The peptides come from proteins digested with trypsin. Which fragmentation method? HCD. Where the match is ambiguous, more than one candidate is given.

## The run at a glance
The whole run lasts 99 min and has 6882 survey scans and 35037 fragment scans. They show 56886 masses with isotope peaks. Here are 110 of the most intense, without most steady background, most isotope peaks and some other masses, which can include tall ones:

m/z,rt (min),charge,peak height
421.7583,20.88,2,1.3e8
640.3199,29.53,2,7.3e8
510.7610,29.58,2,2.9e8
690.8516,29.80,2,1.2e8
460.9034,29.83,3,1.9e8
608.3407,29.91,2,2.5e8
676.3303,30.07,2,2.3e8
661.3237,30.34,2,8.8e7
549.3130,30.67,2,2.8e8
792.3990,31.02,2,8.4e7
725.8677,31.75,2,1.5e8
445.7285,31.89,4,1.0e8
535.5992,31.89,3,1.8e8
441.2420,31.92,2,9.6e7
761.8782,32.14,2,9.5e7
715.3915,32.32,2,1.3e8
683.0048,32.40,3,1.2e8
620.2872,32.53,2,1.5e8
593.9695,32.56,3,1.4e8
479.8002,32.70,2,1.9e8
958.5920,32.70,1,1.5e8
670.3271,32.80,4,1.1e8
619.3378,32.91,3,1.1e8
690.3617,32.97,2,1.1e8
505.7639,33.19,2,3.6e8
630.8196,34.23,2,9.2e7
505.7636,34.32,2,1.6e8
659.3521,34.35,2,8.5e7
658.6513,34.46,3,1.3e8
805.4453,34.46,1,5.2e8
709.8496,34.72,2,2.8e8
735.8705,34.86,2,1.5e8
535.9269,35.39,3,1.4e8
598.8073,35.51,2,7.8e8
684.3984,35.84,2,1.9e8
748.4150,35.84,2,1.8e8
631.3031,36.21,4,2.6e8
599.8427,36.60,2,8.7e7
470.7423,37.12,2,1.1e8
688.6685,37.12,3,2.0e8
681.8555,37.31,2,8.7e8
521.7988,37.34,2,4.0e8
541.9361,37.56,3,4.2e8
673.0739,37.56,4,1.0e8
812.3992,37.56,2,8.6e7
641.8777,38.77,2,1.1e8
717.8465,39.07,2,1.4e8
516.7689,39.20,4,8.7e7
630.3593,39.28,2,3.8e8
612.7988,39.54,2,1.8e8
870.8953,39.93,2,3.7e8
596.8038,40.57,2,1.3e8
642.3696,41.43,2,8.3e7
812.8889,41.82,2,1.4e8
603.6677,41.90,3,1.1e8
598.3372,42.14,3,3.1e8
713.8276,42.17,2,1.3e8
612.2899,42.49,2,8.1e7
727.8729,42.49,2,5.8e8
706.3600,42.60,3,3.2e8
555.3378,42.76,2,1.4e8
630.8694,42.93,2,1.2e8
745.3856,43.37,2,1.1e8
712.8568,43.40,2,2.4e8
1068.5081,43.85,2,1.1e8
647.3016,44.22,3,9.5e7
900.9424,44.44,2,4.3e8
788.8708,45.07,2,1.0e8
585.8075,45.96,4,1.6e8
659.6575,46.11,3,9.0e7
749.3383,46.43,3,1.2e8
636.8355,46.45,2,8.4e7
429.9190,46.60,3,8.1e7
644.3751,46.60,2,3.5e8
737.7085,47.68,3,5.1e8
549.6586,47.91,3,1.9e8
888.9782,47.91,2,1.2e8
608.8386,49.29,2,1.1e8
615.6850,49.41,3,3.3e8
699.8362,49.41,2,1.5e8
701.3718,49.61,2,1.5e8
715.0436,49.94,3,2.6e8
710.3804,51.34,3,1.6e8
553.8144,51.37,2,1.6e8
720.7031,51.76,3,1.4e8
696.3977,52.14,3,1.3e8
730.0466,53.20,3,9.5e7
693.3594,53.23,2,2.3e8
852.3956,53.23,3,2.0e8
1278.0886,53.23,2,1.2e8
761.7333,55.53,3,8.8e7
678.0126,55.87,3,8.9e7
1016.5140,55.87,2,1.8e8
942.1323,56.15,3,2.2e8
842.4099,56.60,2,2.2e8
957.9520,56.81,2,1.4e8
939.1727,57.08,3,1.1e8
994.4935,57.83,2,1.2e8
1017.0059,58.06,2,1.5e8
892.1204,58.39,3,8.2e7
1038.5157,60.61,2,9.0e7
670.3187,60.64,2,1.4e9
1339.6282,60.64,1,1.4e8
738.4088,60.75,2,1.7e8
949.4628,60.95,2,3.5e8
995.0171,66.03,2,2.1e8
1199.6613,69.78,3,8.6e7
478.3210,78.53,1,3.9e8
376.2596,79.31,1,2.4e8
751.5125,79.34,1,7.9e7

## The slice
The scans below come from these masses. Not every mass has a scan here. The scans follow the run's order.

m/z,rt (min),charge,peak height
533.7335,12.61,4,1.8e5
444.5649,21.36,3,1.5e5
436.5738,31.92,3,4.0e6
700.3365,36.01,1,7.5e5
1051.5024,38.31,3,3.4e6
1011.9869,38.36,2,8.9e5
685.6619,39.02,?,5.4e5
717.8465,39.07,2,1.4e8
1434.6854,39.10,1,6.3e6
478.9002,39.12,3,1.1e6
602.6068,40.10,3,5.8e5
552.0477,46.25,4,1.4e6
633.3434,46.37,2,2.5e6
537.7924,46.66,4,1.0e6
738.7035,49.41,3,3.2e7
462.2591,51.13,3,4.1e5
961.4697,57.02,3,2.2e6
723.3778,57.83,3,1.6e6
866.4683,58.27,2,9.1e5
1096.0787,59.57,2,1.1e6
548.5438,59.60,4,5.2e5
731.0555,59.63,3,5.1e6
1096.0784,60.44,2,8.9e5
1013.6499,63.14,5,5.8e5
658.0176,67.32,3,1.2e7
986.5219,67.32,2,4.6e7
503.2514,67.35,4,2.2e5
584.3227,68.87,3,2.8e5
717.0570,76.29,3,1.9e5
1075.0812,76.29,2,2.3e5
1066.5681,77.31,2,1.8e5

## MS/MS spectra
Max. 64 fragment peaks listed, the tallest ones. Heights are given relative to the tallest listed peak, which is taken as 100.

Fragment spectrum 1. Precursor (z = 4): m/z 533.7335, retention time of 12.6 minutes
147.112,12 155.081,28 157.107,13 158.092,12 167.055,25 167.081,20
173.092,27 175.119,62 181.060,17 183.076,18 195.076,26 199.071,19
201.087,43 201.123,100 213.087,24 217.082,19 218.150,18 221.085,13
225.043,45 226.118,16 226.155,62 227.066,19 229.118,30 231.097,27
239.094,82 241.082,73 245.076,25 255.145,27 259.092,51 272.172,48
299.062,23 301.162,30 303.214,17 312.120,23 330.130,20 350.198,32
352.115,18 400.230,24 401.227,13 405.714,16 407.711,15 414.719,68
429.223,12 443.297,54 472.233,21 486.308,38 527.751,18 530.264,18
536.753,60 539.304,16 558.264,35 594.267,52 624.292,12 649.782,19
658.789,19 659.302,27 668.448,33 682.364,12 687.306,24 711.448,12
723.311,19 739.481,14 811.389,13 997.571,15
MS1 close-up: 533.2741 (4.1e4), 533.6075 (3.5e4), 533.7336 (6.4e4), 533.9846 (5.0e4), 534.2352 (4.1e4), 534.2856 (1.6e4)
Peptide candidates: {"GSRQEEEEDEDEE[+14.0157]RQPR": "70%", "GSRQEEEEDEDEER[+14.0157]QPR": "15%", "GSRQEEEEDEDE[+14.0157]ERQPR": "5%"}
Labelled peaks (best match): 157.107: y1-H2O | 158.092: y1-NH3 | 175.119: y1 | 255.145: y2-NH3 | 272.172: y2 | 301.162: b3 | 350.198: y5^2+ | 400.230: y3 | 401.227: a4 | 405.714: y6-H2O^2+ | 414.719: y6^2+ | 429.223: b4 | 472.233: y7^2+ | 527.751: y8-H2O^2+ | 530.264: a5 | 536.753: y8^2+ | 539.304: y4-NH3 | 558.264: b5 | 594.267: y9^2+ | 649.782: y10-H2O^2+ | 658.789: y10^2+ | 682.364: y5-NH3 | 687.306: b6 | 723.311: y11^2+

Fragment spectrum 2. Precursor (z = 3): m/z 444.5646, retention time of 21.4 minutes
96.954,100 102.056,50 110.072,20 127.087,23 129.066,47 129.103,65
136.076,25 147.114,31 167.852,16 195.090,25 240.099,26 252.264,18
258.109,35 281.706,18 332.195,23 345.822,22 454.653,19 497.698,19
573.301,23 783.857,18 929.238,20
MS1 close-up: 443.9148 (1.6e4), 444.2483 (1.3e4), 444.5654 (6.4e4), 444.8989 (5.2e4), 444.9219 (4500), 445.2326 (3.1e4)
Peptide candidates: no peptide assigned

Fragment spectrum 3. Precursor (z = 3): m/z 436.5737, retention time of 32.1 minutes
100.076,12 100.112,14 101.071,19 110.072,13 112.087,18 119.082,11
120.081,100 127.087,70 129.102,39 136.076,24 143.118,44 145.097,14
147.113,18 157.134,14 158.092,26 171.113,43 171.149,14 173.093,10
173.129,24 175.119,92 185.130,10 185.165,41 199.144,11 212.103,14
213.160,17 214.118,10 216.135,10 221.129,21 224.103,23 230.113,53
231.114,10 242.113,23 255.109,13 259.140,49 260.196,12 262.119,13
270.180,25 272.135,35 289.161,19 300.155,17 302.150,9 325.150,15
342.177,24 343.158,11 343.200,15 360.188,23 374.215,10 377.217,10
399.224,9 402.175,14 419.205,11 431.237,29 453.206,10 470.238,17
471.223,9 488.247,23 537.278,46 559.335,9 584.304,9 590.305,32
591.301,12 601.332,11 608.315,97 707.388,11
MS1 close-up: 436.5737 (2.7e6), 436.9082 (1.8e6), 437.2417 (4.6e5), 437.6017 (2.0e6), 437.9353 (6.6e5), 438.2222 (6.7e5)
Peptide candidates: {"SK[+43.0058]TQLVATFNR": "65%", "[+43.0058]-SKTQLVATFNR": "25%"}
Labelled peaks (best match): 101.071: imm Q | 112.087: imm R-NH3 | 120.081: imm F | 143.118: internal VA-CO | 145.097: internal AT-CO | 158.092: y1-NH3 | 171.113: internal VA | 173.093: internal AT | 175.119: y1 | 185.165: internal LV-CO | 212.103: internal TQ-H2O | 213.160: internal LV | 230.113: internal TQ | 242.113: b2-NH3 | 259.140: b2 | 262.119: internal FN | 272.135: y2-NH3 | 289.161: y2 | 342.177: b3-H2O | 343.158: b3-NH3 | 343.200: internal TQL | 360.188: b3 | 377.217: b7-H2O^2+ | 419.205: y3-NH3 | 470.238: b4-H2O | 471.223: b4-NH3 | 488.247: b4 | 537.278: y4 | 584.304: b5-NH3 | 590.305: y5-H2O | 601.332: b5 | 608.315: y5 | 707.388: y6

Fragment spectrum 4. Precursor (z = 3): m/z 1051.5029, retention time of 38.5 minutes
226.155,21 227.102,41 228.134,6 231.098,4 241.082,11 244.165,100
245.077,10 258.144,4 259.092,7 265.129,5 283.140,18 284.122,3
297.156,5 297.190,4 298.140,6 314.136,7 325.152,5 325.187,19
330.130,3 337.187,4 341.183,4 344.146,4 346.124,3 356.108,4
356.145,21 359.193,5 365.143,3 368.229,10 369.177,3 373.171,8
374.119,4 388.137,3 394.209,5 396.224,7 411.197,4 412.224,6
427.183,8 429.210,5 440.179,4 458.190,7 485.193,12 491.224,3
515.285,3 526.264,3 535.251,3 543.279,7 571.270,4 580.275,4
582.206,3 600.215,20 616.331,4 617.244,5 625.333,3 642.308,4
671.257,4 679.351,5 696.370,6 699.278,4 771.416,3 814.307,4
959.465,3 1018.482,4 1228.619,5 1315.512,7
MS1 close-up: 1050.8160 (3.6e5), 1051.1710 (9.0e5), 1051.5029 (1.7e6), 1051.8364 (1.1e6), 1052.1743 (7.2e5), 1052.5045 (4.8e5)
Peptide candidates: {"APNLSNVGAKPESSGIAPEEEDVDETGVDPK selected as M+1": "90%"}
Labelled peaks: 226.155: y2-H2O | 228.134: internal VGA | 244.165: y2 | 258.144: y5^2+ | 265.129: b3-H2O | 283.140: b3 | 297.190: internal AKP | 298.140: internal APE | 314.136: internal PES | 325.187: internal PNL | 330.130: internal DVD | 341.183: y3-H2O | 344.146: internal EDV | 346.124: internal DET | 356.108: internal EED-H2O | 356.145: internal PEE | 359.193: y3 | 368.229: a4 | 369.177: internal GVDP | 373.171: internal TGVD | 374.119: internal EED | 388.137: internal EEE | 396.224: b4 | 427.183: internal APEE | 429.210: internal NLSN | 458.190: internal PESSG | 515.285: y5 | 526.264: internal PNLSN | 571.270: internal PESSGI | 580.275: b6-NH3 | 600.215: internal PEEED | 616.331: y6 | 625.333: internal PNLSNV | 696.370: b7 | 699.278: internal PEEEDV | 959.465: y9

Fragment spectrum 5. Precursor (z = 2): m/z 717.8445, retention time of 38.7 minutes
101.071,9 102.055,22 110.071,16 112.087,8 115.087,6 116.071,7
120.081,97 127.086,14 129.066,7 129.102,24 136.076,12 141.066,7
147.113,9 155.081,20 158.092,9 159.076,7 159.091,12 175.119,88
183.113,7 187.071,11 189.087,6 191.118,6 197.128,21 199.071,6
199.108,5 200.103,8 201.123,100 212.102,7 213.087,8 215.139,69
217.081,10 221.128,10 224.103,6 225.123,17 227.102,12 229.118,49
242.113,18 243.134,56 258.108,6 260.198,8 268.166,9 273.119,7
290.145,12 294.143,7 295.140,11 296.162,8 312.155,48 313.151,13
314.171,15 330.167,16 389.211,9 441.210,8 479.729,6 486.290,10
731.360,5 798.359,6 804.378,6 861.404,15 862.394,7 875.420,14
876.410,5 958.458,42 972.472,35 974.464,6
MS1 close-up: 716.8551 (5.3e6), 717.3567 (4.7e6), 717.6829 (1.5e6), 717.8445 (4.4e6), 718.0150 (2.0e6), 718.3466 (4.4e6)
Peptide candidates: {"DLTFPGSAQEVDR": "99%"}
Labelled peaks: 101.071: imm Q | 102.055: imm E | 112.087: imm R-NH3 | 120.081: imm F | 127.086: internal PG-CO | 141.066: internal SA-H2O | 155.081: internal PG | 158.092: y1-NH3 | 159.076: internal SA | 175.119: y1 | 197.128: internal LT-H2O | 200.103: internal AQ | 201.123: a2 | 215.139: internal LT | 224.103: internal PGS-H2O | 229.118: b2 | 242.113: internal PGS | 258.108: internal QE | 273.119: y2-NH3 | 290.145: y2 | 312.155: b3-H2O | 313.151: internal PGSA | 330.167: b3 | 389.211: y3 | 441.210: internal PGSAQ | 479.729: y9^2+ | 804.378: y7 | 861.404: y8 | 958.458: y9

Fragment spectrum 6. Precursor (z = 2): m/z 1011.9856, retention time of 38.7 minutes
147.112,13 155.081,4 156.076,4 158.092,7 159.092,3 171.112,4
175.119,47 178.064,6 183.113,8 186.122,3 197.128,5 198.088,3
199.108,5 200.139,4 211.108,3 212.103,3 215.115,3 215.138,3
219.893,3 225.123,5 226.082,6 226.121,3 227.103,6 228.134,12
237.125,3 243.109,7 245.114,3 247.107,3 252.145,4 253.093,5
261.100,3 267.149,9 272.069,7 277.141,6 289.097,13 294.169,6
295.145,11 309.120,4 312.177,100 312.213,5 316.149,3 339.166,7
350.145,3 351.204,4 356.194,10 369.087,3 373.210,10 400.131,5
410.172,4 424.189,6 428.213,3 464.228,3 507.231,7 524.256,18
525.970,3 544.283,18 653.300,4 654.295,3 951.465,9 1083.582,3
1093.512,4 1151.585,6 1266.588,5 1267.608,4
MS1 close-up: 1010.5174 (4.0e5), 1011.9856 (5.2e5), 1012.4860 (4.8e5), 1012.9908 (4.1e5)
Peptide candidates: {"LNQC[+57.0215]QLDSINALEPDHR": "99%"}
Labelled peaks: 158.092: y1-NH3 | 175.119: y1 | 199.108: internal EP-CO | 200.139: a2 | 211.108: b2-NH3 | 215.115: internal NQ-CO | 227.103: internal EP | 228.134: b2 | 243.109: internal NQ | 253.093: internal DH | 261.100: internal QC[+57.0215]-CO | 289.097: internal QC[+57.0215] | 294.169: y2-H2O | 312.177: y2 | 316.149: internal LDS | 339.166: b3-NH3 | 350.145: internal PDH | 356.194: b3 | 428.213: internal NALE | 507.231: y4-NH3 | 524.256: y4 | 653.300: y5 | 951.465: y8 | 1151.585: y10

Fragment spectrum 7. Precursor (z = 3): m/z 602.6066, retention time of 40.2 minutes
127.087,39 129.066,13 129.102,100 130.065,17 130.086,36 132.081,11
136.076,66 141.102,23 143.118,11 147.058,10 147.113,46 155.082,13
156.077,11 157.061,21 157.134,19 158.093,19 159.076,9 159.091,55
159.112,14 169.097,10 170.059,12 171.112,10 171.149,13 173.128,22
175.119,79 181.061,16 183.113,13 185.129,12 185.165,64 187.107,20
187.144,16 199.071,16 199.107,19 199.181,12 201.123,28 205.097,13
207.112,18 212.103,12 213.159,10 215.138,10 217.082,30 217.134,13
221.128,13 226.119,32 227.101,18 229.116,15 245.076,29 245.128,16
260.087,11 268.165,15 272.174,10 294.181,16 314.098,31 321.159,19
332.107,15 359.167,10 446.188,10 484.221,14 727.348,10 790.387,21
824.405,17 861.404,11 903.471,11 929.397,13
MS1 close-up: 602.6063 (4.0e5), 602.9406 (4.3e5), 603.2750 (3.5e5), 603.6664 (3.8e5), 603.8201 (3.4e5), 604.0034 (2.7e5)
Peptide candidates: {"VIDESFWSDKDYC[+71.0371]K": "40%"}
Labelled peaks: 129.102: y1-H2O | 130.086: y1-NH3 | 136.076: imm Y | 147.113: y1 | 159.091: imm W | 185.165: a2 | 213.159: b2 | 314.098: internal DES-H2O | 321.159: y2 | 332.107: internal DES | 446.188: internal SDKD | 484.221: y3 | 727.348: y5 | 929.397: y7

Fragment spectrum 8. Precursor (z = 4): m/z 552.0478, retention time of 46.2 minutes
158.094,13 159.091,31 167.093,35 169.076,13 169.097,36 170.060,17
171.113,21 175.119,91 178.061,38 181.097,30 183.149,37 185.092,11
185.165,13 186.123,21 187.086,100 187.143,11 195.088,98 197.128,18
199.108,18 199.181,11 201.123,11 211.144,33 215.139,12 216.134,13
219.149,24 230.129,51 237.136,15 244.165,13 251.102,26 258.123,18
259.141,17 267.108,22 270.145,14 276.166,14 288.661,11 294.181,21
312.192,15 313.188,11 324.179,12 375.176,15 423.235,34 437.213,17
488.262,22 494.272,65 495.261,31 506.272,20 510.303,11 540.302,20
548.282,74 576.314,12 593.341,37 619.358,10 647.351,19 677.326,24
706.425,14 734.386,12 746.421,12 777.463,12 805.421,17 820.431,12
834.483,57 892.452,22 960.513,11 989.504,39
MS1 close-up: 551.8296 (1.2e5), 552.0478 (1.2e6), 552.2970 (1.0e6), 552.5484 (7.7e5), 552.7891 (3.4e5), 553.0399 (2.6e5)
Peptide candidates: {"GHPTLIDYTSTK[+57.0215]GAIVAFTR": "90%"}
Labelled peaks: 158.094: y1-NH3 | 167.093: a2 | 175.119: y1 | 195.088: b2 | 259.141: y2-NH3 | 276.166: y2 | 288.661: y5-NH3^2+ | 294.181: internal PTL-H2O | 312.192: internal PTL | 375.176: b4-H2O | 423.235: y3 | 488.262: b5-H2O | 494.272: y4 | 506.272: b5 | 510.303: y9^2+ | 540.302: internal PTLID | 576.314: y5-NH3 | 593.341: y5 | 619.358: b6 | 706.425: y6 | 734.386: b7 | 777.463: y7 | 834.483: y8

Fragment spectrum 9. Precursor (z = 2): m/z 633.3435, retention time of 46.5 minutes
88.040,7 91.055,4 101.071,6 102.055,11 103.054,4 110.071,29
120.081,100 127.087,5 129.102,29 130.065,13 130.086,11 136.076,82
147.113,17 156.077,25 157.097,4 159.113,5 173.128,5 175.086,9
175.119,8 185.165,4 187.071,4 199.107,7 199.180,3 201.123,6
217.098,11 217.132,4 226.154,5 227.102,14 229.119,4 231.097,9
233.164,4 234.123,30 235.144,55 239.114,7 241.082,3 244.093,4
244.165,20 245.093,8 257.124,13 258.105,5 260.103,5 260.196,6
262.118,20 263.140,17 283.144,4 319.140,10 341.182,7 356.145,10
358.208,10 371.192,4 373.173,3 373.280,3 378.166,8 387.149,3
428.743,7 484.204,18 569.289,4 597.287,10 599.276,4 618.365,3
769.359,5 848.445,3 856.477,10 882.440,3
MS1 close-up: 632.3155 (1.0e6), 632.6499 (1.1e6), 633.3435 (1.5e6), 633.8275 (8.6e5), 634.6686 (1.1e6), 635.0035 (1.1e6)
Peptide candidates: {"VYFPEEQILK": "99%"}
Labelled peaks: 101.071: imm Q | 102.055: imm E | 120.081: imm F | 129.102: y1-H2O | 130.086: y1-NH3 | 136.076: imm Y | 147.113: y1 | 235.144: a2 | 260.196: y2 | 263.140: b2 | 356.145: internal PEE | 371.192: internal EQI | 373.280: y3 | 387.149: internal EEQ | 428.743: y7^2+ | 484.204: internal PEEQ | 597.287: internal PEEQI | 856.477: y7

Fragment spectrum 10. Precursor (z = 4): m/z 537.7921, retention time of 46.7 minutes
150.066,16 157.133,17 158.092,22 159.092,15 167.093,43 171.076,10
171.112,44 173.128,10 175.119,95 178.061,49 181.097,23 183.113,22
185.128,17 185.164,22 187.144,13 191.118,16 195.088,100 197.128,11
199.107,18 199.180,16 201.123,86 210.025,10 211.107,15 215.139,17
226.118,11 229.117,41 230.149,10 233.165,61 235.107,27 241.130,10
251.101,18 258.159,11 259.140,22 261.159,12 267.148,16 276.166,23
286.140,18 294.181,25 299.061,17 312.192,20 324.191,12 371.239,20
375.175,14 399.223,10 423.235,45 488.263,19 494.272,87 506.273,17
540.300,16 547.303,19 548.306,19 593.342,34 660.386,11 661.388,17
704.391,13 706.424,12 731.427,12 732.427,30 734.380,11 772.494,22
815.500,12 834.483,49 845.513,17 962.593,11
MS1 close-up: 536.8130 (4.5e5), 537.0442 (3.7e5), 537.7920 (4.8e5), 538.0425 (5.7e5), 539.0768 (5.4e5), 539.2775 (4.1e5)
Relative to scan 8, the neutral mass is about 57.02 Da lighter. Shared peaks include scan 8's b7, y1, y2, y3, y4, y5, y6 and y8.
Peptide candidates: {"GHPTLIDYTSTKGAIVAFTR": "99%"}
Labelled peaks: 157.133: internal AI-CO | 158.092: y1-NH3 | 167.093: a2 | 171.112: internal VA | 175.119: y1 | 181.097: internal PT-H2O | 185.128: internal AI | 187.144: internal TL-CO | 195.088: b2 | 197.128: internal TL-H2O | 199.107: internal PT | 201.123: internal ID-CO | 215.139: internal TL | 229.117: internal ID | 230.149: internal TK | 258.159: y2-H2O | 259.140: y2-NH3 | 276.166: y2 | 294.181: internal PTL-H2O | 312.192: internal PTL | 375.175: b4-H2O | 423.235: y3 | 488.263: b5-H2O | 494.272: y4 | 506.273: b5 | 540.300: internal PTLID | 593.342: y5 | 706.424: y6 | 734.380: b7 | 834.483: y8

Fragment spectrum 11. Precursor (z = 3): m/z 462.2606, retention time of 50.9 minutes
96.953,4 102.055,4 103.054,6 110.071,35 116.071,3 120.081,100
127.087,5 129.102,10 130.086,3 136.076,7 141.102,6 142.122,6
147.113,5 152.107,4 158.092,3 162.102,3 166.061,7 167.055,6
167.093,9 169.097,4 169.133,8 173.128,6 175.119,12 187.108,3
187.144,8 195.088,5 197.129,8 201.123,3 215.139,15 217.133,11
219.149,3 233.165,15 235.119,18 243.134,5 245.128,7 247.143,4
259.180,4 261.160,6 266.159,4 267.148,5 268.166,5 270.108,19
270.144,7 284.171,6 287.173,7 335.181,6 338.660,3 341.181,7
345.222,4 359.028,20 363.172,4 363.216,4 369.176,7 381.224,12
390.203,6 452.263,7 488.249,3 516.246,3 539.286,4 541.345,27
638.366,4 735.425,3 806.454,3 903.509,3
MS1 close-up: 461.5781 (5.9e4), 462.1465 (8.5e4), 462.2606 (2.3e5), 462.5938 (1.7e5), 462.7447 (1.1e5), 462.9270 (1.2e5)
Peptide candidates: {"FLELPFVSAPHK": "99%"}
Labelled peaks: 102.055: imm E | 110.071: imm H | 120.081: imm F | 129.102: y1-H2O | 130.086: y1-NH3 | 147.113: y1 | 233.165: a2 | 261.160: b2 | 266.159: y2-H2O | 267.148: y2-NH3 | 284.171: y2 | 363.216: y3-H2O | 381.224: y3 | 390.203: b3 | 452.263: y4 | 539.286: y5 | 638.366: y6

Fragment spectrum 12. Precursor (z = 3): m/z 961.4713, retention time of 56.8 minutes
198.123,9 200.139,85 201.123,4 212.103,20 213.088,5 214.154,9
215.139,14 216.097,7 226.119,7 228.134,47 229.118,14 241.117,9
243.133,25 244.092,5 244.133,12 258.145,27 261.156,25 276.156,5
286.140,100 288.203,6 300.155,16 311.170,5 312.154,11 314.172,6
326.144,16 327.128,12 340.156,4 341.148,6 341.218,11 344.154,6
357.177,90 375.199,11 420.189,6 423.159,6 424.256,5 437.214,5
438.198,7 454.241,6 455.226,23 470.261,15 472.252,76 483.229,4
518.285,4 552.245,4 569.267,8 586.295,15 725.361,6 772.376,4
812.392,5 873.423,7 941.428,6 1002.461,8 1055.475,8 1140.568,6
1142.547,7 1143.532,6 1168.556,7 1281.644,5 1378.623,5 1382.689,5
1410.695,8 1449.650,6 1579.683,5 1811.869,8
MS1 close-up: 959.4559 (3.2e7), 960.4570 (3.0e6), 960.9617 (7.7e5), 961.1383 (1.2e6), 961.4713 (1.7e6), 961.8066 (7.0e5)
Peptide candidates: no peptide assigned

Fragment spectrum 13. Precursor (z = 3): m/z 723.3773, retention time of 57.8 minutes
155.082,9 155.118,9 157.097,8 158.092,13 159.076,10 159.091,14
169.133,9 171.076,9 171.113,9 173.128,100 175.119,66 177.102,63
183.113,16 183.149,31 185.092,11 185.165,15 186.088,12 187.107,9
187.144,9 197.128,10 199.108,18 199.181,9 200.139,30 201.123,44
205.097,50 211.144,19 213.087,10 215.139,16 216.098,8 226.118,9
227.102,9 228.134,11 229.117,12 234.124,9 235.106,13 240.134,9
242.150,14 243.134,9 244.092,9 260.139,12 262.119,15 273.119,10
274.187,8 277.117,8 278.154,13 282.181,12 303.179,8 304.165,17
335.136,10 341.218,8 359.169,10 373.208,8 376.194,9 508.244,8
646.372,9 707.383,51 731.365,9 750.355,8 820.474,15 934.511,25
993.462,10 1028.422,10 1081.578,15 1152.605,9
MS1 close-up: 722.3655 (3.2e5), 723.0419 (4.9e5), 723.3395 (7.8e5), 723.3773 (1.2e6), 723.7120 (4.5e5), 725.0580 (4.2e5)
Peptide candidates: {"TVSSSPIASGQAFNIGNYVVR selected as M+1": "90%"}
Labelled peaks: 158.092: y1-NH3 | 173.128: a2 | 175.119: y1 | 183.113: b2-H2O | 201.123: b2 | 216.098: internal ASG | 273.119: internal SGQ | 274.187: y2 | 282.181: internal PIA | 335.136: internal GNY | 707.383: y6 | 820.474: y7 | 934.511: y8 | 1081.578: y9 | 1152.605: y10

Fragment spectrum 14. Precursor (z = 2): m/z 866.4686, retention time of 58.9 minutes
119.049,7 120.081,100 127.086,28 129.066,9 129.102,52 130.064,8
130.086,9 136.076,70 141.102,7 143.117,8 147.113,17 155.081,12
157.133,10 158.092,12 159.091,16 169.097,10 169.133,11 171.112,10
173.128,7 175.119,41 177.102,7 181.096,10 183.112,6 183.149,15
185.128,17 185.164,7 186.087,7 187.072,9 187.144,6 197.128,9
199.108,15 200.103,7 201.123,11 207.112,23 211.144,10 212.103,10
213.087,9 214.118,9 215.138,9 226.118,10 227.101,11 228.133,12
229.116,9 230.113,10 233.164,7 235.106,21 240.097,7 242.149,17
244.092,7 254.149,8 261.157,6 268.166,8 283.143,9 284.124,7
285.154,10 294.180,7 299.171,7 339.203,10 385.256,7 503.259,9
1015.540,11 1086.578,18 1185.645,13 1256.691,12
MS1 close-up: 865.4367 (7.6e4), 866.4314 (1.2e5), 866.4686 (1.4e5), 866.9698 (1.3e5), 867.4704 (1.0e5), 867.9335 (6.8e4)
Peptide candidates: {"SFLQAVATEEVATPLR": "90%"}
Labelled peaks: 120.081: imm F | 158.092: y1-NH3 | 175.119: y1 | 207.112: a2 | 235.106: b2 | 242.149: internal AVA | 299.171: internal QAV | 385.256: y3 | 1015.540: y9 | 1086.578: y10 | 1185.645: y11 | 1256.691: y12

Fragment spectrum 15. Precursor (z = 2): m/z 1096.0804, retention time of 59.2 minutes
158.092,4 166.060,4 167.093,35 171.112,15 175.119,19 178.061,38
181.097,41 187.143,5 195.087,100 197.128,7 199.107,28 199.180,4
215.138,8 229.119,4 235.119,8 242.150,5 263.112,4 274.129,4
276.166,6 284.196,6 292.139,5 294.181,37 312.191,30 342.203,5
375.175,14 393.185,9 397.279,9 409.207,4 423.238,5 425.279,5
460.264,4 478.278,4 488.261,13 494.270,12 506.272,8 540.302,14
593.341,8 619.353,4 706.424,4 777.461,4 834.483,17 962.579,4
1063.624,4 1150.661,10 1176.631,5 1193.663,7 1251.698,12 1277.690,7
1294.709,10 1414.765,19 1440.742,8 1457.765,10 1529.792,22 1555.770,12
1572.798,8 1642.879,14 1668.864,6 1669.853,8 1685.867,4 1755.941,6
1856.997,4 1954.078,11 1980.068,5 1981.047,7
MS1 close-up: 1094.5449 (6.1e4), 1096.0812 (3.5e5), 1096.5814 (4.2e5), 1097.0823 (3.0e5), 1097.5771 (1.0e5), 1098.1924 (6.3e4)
Peptide candidates: none found

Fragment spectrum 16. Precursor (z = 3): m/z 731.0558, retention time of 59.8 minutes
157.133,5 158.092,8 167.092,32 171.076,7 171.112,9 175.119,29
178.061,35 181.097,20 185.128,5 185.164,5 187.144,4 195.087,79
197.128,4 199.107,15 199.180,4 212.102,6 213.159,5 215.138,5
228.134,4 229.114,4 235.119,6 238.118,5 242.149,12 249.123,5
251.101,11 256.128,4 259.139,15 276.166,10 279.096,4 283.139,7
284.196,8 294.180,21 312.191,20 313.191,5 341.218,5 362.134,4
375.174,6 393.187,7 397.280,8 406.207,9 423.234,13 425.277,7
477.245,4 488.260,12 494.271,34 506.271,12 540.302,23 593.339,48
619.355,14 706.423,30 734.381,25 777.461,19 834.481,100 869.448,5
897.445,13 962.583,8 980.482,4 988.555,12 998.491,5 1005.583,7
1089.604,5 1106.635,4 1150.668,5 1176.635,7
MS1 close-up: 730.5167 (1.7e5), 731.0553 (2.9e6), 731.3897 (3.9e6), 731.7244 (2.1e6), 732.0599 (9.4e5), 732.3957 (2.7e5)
Against scan 8, the neutral mass is about 14.02 Da lighter. The peaks in common include that scan's y1, y2, y3, y4, y5, y6, y7 and y8.
Peptide candidates: {"GHPTLIDYTSTK[+43.0058]GAIVAFTR": "90%"}
Labelled peaks: 157.133: internal AI-CO | 158.092: y1-NH3 | 167.092: a2 | 171.112: internal VA | 175.119: y1 | 181.097: internal PT-H2O | 185.128: internal AI | 185.164: internal IV-CO | 187.144: internal TL-CO | 195.087: b2 | 197.128: internal TL-H2O | 199.107: internal PT | 213.159: internal IV | 215.138: internal TL | 235.119: internal HP | 242.149: internal GAI | 249.123: internal FT | 251.101: internal DY-CO | 259.139: y2-NH3 | 276.166: y2 | 279.096: internal DY | 284.196: internal AIV | 294.180: internal PTL-H2O | 312.191: internal PTL | 341.218: internal GAIV | 375.174: b4-H2O | 393.187: b4 | 406.207: y3-NH3 | 423.234: y3 | 425.277: internal PTLI | 477.245: y4-NH3 | 488.260: b5-H2O | 494.271: y4 | 506.271: b5 | 540.302: internal PTLID | 593.339: y5 | 619.355: b6 | 706.423: y6 | 734.381: b7 | 777.461: y7 | 834.481: y8 | 869.448: a8 | 897.445: b8 | 980.482: b9-H2O | 988.555: y9-NH3 | 998.491: b9 | 1005.583: y9 | 1089.604: y10-NH3 | 1106.635: y10 | 1176.635: y11-NH3

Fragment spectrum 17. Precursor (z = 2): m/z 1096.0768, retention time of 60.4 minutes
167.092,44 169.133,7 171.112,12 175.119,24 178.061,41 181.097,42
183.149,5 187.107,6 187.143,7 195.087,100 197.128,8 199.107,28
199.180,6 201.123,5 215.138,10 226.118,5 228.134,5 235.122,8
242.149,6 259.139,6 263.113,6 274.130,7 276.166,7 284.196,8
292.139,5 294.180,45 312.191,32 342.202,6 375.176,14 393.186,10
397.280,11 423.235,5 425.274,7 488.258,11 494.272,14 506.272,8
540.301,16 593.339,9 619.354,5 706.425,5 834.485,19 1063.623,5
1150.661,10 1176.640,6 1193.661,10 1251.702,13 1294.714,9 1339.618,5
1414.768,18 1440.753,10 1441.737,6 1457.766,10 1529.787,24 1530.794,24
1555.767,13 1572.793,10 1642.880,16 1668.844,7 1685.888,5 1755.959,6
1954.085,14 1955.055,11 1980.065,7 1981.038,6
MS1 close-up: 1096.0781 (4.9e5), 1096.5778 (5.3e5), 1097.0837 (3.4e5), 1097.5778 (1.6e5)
Same neutral mass and time as scan 16, whose b5, b6, y2, y3, y4, y5, y6 and y8 are here too. So this is probably the same peptide, although on its own this scan gives no match.
Peptide candidates: not identified

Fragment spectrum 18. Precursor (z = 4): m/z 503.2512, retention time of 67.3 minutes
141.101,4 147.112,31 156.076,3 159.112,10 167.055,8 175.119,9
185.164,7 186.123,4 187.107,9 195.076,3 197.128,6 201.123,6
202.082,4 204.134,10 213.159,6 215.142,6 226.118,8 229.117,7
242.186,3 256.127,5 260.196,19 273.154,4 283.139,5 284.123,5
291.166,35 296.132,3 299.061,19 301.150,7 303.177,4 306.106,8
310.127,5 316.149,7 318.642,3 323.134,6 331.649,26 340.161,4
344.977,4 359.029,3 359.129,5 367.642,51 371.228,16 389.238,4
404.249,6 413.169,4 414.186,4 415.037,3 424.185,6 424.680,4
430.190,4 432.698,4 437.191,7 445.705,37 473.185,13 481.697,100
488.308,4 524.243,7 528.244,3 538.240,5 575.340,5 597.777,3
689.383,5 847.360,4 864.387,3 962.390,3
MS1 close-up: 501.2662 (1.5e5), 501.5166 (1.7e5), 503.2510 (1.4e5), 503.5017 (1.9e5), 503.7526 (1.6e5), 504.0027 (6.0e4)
Peptide candidates: {"NPQLQDLDIFVNSVEIK with a calcium ion in place of two protons (+37.947 Da) (unlocalised)": "90%"}
Labelled peaks: 147.112: y1 | 195.076: b2-NH3 | 242.186: y2-H2O | 260.196: y2 | 323.134: b3-NH3 | 340.161: b3 | 371.228: y3-H2O | 389.238: y3 | 488.308: y4 | 575.340: y5 | 689.383: y6 | 847.360: b7 | 962.390: b8

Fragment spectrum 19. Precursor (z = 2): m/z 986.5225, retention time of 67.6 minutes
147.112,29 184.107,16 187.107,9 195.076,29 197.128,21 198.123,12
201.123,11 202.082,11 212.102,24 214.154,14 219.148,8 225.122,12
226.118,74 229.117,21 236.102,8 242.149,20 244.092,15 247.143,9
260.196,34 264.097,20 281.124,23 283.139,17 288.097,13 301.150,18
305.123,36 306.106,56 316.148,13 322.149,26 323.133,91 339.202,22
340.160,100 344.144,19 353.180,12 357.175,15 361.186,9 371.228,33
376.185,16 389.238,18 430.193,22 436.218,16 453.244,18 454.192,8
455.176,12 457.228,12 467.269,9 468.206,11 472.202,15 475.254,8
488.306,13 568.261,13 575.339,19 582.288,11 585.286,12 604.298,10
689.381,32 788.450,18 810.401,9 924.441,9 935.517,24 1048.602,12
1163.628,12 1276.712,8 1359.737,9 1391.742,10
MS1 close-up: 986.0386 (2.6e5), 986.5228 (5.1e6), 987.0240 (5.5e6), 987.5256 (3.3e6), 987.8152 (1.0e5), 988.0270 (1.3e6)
Relative to scan 18, this peptide measures about 37.95 Da lighter. The peaks in common include scan 18's b3, y1, y2, y3, y4, y5 and y6. Shifted by that mass: scan 18's b8 to 924.441.
Peptide candidates: {"NPQLQDLDIFVNSVEIK": "99%"}
Labelled peaks: 147.112: y1 | 184.107: a2 | 187.107: internal SV | 195.076: b2-NH3 | 198.123: internal PQ-CO | 201.123: internal DL-CO | 202.082: internal NS | 212.102: b2 | 214.154: internal QL-CO | 219.148: internal FV-CO | 226.118: internal PQ | 229.117: internal DL | 242.149: internal QL | 244.092: internal QD | 247.143: internal FV | 260.196: y2 | 283.139: internal VNS-H2O | 301.150: internal VNS | 316.148: internal SVE | 322.149: b3-H2O | 323.133: b3-NH3 | 339.202: internal PQL | 340.160: b3 | 344.144: internal DLD | 357.175: internal LQD | 361.186: internal FVN | 371.228: y3-H2O | 376.185: internal DIF | 389.238: y3 | 430.193: internal NSVE | 436.218: b4-NH3 | 453.244: b4 | 457.228: internal DLDI | 472.202: internal QDLD | 475.254: internal DIFV | 488.306: y4 | 575.339: y5 | 582.288: internal PQLQD | 689.381: y6 | 788.450: y7 | 924.441: b8 | 935.517: y8 | 1048.602: y9 | 1163.628: y10 | 1276.712: y11 | 1391.742: y12

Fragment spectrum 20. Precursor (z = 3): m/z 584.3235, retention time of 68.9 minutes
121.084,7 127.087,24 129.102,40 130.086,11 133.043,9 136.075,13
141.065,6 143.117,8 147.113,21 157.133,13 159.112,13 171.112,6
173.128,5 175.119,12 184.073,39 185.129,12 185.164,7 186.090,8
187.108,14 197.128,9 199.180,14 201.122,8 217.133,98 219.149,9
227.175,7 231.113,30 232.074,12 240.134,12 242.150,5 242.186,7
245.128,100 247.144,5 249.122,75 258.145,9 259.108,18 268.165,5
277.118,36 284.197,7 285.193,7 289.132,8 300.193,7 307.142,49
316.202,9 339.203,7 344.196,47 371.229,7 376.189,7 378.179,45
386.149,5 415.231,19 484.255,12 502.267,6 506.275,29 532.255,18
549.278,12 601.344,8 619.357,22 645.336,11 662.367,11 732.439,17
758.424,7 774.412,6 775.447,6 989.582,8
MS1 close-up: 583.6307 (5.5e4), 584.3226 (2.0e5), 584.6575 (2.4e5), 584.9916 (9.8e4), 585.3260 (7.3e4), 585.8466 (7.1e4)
Peptide candidates: {"EFVPFVASVLIK[+43.0058]AC[+57.0215]K": "75%"}
Labelled peaks: 129.102: y1-H2O | 130.086: y1-NH3 | 133.043: imm C(cam) | 147.113: y1 | 240.134: internal VAS-H2O | 249.122: a2 | 258.145: internal VAS | 259.108: b2-H2O | 277.118: b2 | 289.132: y2-H2O | 300.193: internal SVL | 307.142: y2 | 344.196: internal FVP | 371.229: internal ASVL | 376.189: b3 | 378.179: y3 | 415.231: internal PFVA | 502.267: internal PFVAS | 532.255: y4-NH3 | 549.278: y4 | 645.336: y5-NH3 | 662.367: y5 | 758.424: y6-NH3 | 775.447: y6

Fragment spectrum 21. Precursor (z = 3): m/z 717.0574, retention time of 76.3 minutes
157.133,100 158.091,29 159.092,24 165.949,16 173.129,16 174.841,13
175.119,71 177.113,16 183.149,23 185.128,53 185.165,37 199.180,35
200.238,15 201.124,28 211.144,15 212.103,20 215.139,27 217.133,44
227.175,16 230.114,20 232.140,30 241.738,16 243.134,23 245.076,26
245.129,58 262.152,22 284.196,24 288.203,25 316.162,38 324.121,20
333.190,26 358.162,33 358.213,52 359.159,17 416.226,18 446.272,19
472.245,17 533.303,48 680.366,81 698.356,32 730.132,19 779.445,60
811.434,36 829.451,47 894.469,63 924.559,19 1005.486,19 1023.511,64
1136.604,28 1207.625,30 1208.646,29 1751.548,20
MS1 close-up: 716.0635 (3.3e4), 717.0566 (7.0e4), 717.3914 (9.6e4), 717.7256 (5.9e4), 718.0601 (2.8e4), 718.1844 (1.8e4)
Peptide candidates: {"QTELPFLLAIEDVFSITGR": "99%"}
Labelled peaks: 157.133: internal LA-CO | 158.091: y1-NH3 | 173.129: internal SI-CO | 175.119: y1 | 183.149: internal LP-CO | 185.128: internal LA | 199.180: internal LL-CO | 201.124: internal SI | 211.144: internal LP | 212.103: b2-H2O | 215.139: internal IT | 217.133: internal PF-CO | 227.175: internal LL | 230.114: b2 | 232.140: y2 | 243.134: internal EL | 245.076: internal ED | 245.129: internal PF | 316.162: y3-NH3 | 333.190: y3 | 358.162: internal IED | 358.213: internal LPF | 359.159: b3 | 446.272: y4 | 472.245: b4 | 533.303: y5 | 680.366: y6 | 698.356: b6-H2O | 779.445: y7 | 811.434: b7-H2O | 829.451: b7 | 894.469: y8 | 1005.486: y9-H2O | 1023.511: y9 | 1136.604: y10 | 1207.625: y11

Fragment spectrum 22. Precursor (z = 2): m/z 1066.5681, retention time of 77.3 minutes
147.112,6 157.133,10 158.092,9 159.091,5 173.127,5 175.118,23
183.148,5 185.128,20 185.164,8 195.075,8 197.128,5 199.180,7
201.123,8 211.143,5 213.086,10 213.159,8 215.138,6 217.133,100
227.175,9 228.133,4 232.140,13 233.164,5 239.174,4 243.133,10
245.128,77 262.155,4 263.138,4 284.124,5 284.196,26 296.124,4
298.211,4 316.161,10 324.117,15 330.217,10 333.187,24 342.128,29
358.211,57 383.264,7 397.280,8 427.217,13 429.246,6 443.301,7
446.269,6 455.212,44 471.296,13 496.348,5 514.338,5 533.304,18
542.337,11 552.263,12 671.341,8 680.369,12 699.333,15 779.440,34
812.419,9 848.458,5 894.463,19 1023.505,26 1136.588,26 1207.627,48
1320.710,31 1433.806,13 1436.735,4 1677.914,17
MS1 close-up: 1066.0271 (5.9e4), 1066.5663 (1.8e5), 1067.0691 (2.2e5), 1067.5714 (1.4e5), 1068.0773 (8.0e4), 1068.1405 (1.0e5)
Relative to scan 21, the neutral mass is about 17.03 Da lighter. The peaks in common include scan 21's y4, y5, y6, y7, y8, y9, y10 and y11. Shifted by that mass: scan 21's b2 to 213.086, b3 to 342.128, b4 to 455.212, b7 to 812.419.
Peptide candidates: {"[-17.0265]-QTELPFLLAIEDVFSITGR": "99%"}
Labelled peaks: 157.133: internal LA-CO | 158.092: y1-NH3 | 173.127: internal SI-CO | 175.118: y1 | 183.148: internal LP-CO | 185.128: internal LA | 195.075: b2-H2O | 197.128: internal IT-H2O | 199.180: internal LL-CO | 201.123: internal SI | 211.143: internal LP | 213.086: b2 | 215.138: internal IT | 217.133: internal PF-CO | 227.175: internal LL | 232.140: y2 | 243.133: internal EL | 245.128: internal PF | 298.211: internal LLA | 316.161: y3-NH3 | 324.117: b3-H2O | 333.187: y3 | 342.128: b3 | 358.211: internal LPF | 427.217: a4 | 429.246: y4-NH3 | 446.269: y4 | 455.212: b4 | 471.296: internal LPFL | 533.304: y5 | 552.263: b5 | 671.341: a6 | 680.369: y6 | 699.333: b6 | 779.440: y7 | 812.419: b7 | 894.463: y8 | 1023.505: y9 | 1136.588: y10 | 1207.627: y11 | 1320.710: y12 | 1433.806: y13 | 1677.914: y15

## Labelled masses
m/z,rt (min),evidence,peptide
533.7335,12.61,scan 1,GSRQEEEEDEDEE[+14.0157]RQPR (site uncertain)
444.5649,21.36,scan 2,unknown
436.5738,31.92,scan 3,SK[+43.0058]TQLVATFNR (site uncertain)
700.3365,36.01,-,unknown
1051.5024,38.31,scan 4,APNLSNVGAKPESSGIAPEEEDVDETGVDPK selected as M+1
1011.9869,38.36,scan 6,LNQC[+57.0215]QLDSINALEPDHR
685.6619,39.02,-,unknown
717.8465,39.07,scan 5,DLTFPGSAQEVDR
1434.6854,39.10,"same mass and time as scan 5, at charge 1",DLTFPGSAQEVDR
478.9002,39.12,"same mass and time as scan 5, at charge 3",DLTFPGSAQEVDR
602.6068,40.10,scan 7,VIDESFWSDKDYC[+71.0371]K (only a guess)
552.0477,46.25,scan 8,GHPTLIDYTSTK[+57.0215]GAIVAFTR
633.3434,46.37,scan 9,VYFPEEQILK
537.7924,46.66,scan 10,GHPTLIDYTSTKGAIVAFTR
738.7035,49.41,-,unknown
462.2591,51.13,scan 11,FLELPFVSAPHK
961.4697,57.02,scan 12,unknown
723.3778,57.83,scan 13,TVSSSPIASGQAFNIGNYVVR selected as M+1
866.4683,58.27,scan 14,SFLQAVATEEVATPLR
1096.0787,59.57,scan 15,unknown
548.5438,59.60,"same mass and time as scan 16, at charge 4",GHPTLIDYTSTK[+43.0058]GAIVAFTR
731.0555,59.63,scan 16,GHPTLIDYTSTK[+43.0058]GAIVAFTR
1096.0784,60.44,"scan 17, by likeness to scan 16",GHPTLIDYTSTK[+43.0058]GAIVAFTR
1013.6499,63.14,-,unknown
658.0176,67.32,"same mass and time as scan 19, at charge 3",NPQLQDLDIFVNSVEIK
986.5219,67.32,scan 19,NPQLQDLDIFVNSVEIK
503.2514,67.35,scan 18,NPQLQDLDIFVNSVEIK with a calcium ion in place of two protons (+37.947 Da); the site is not settled
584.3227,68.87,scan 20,EFVPFVASVLIK[+43.0058]AC[+57.0215]K (uncertain)
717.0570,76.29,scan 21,QTELPFLLAIEDVFSITGR
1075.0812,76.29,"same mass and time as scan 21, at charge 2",QTELPFLLAIEDVFSITGR
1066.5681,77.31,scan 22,[-17.0265]-QTELPFLLAIEDVFSITGR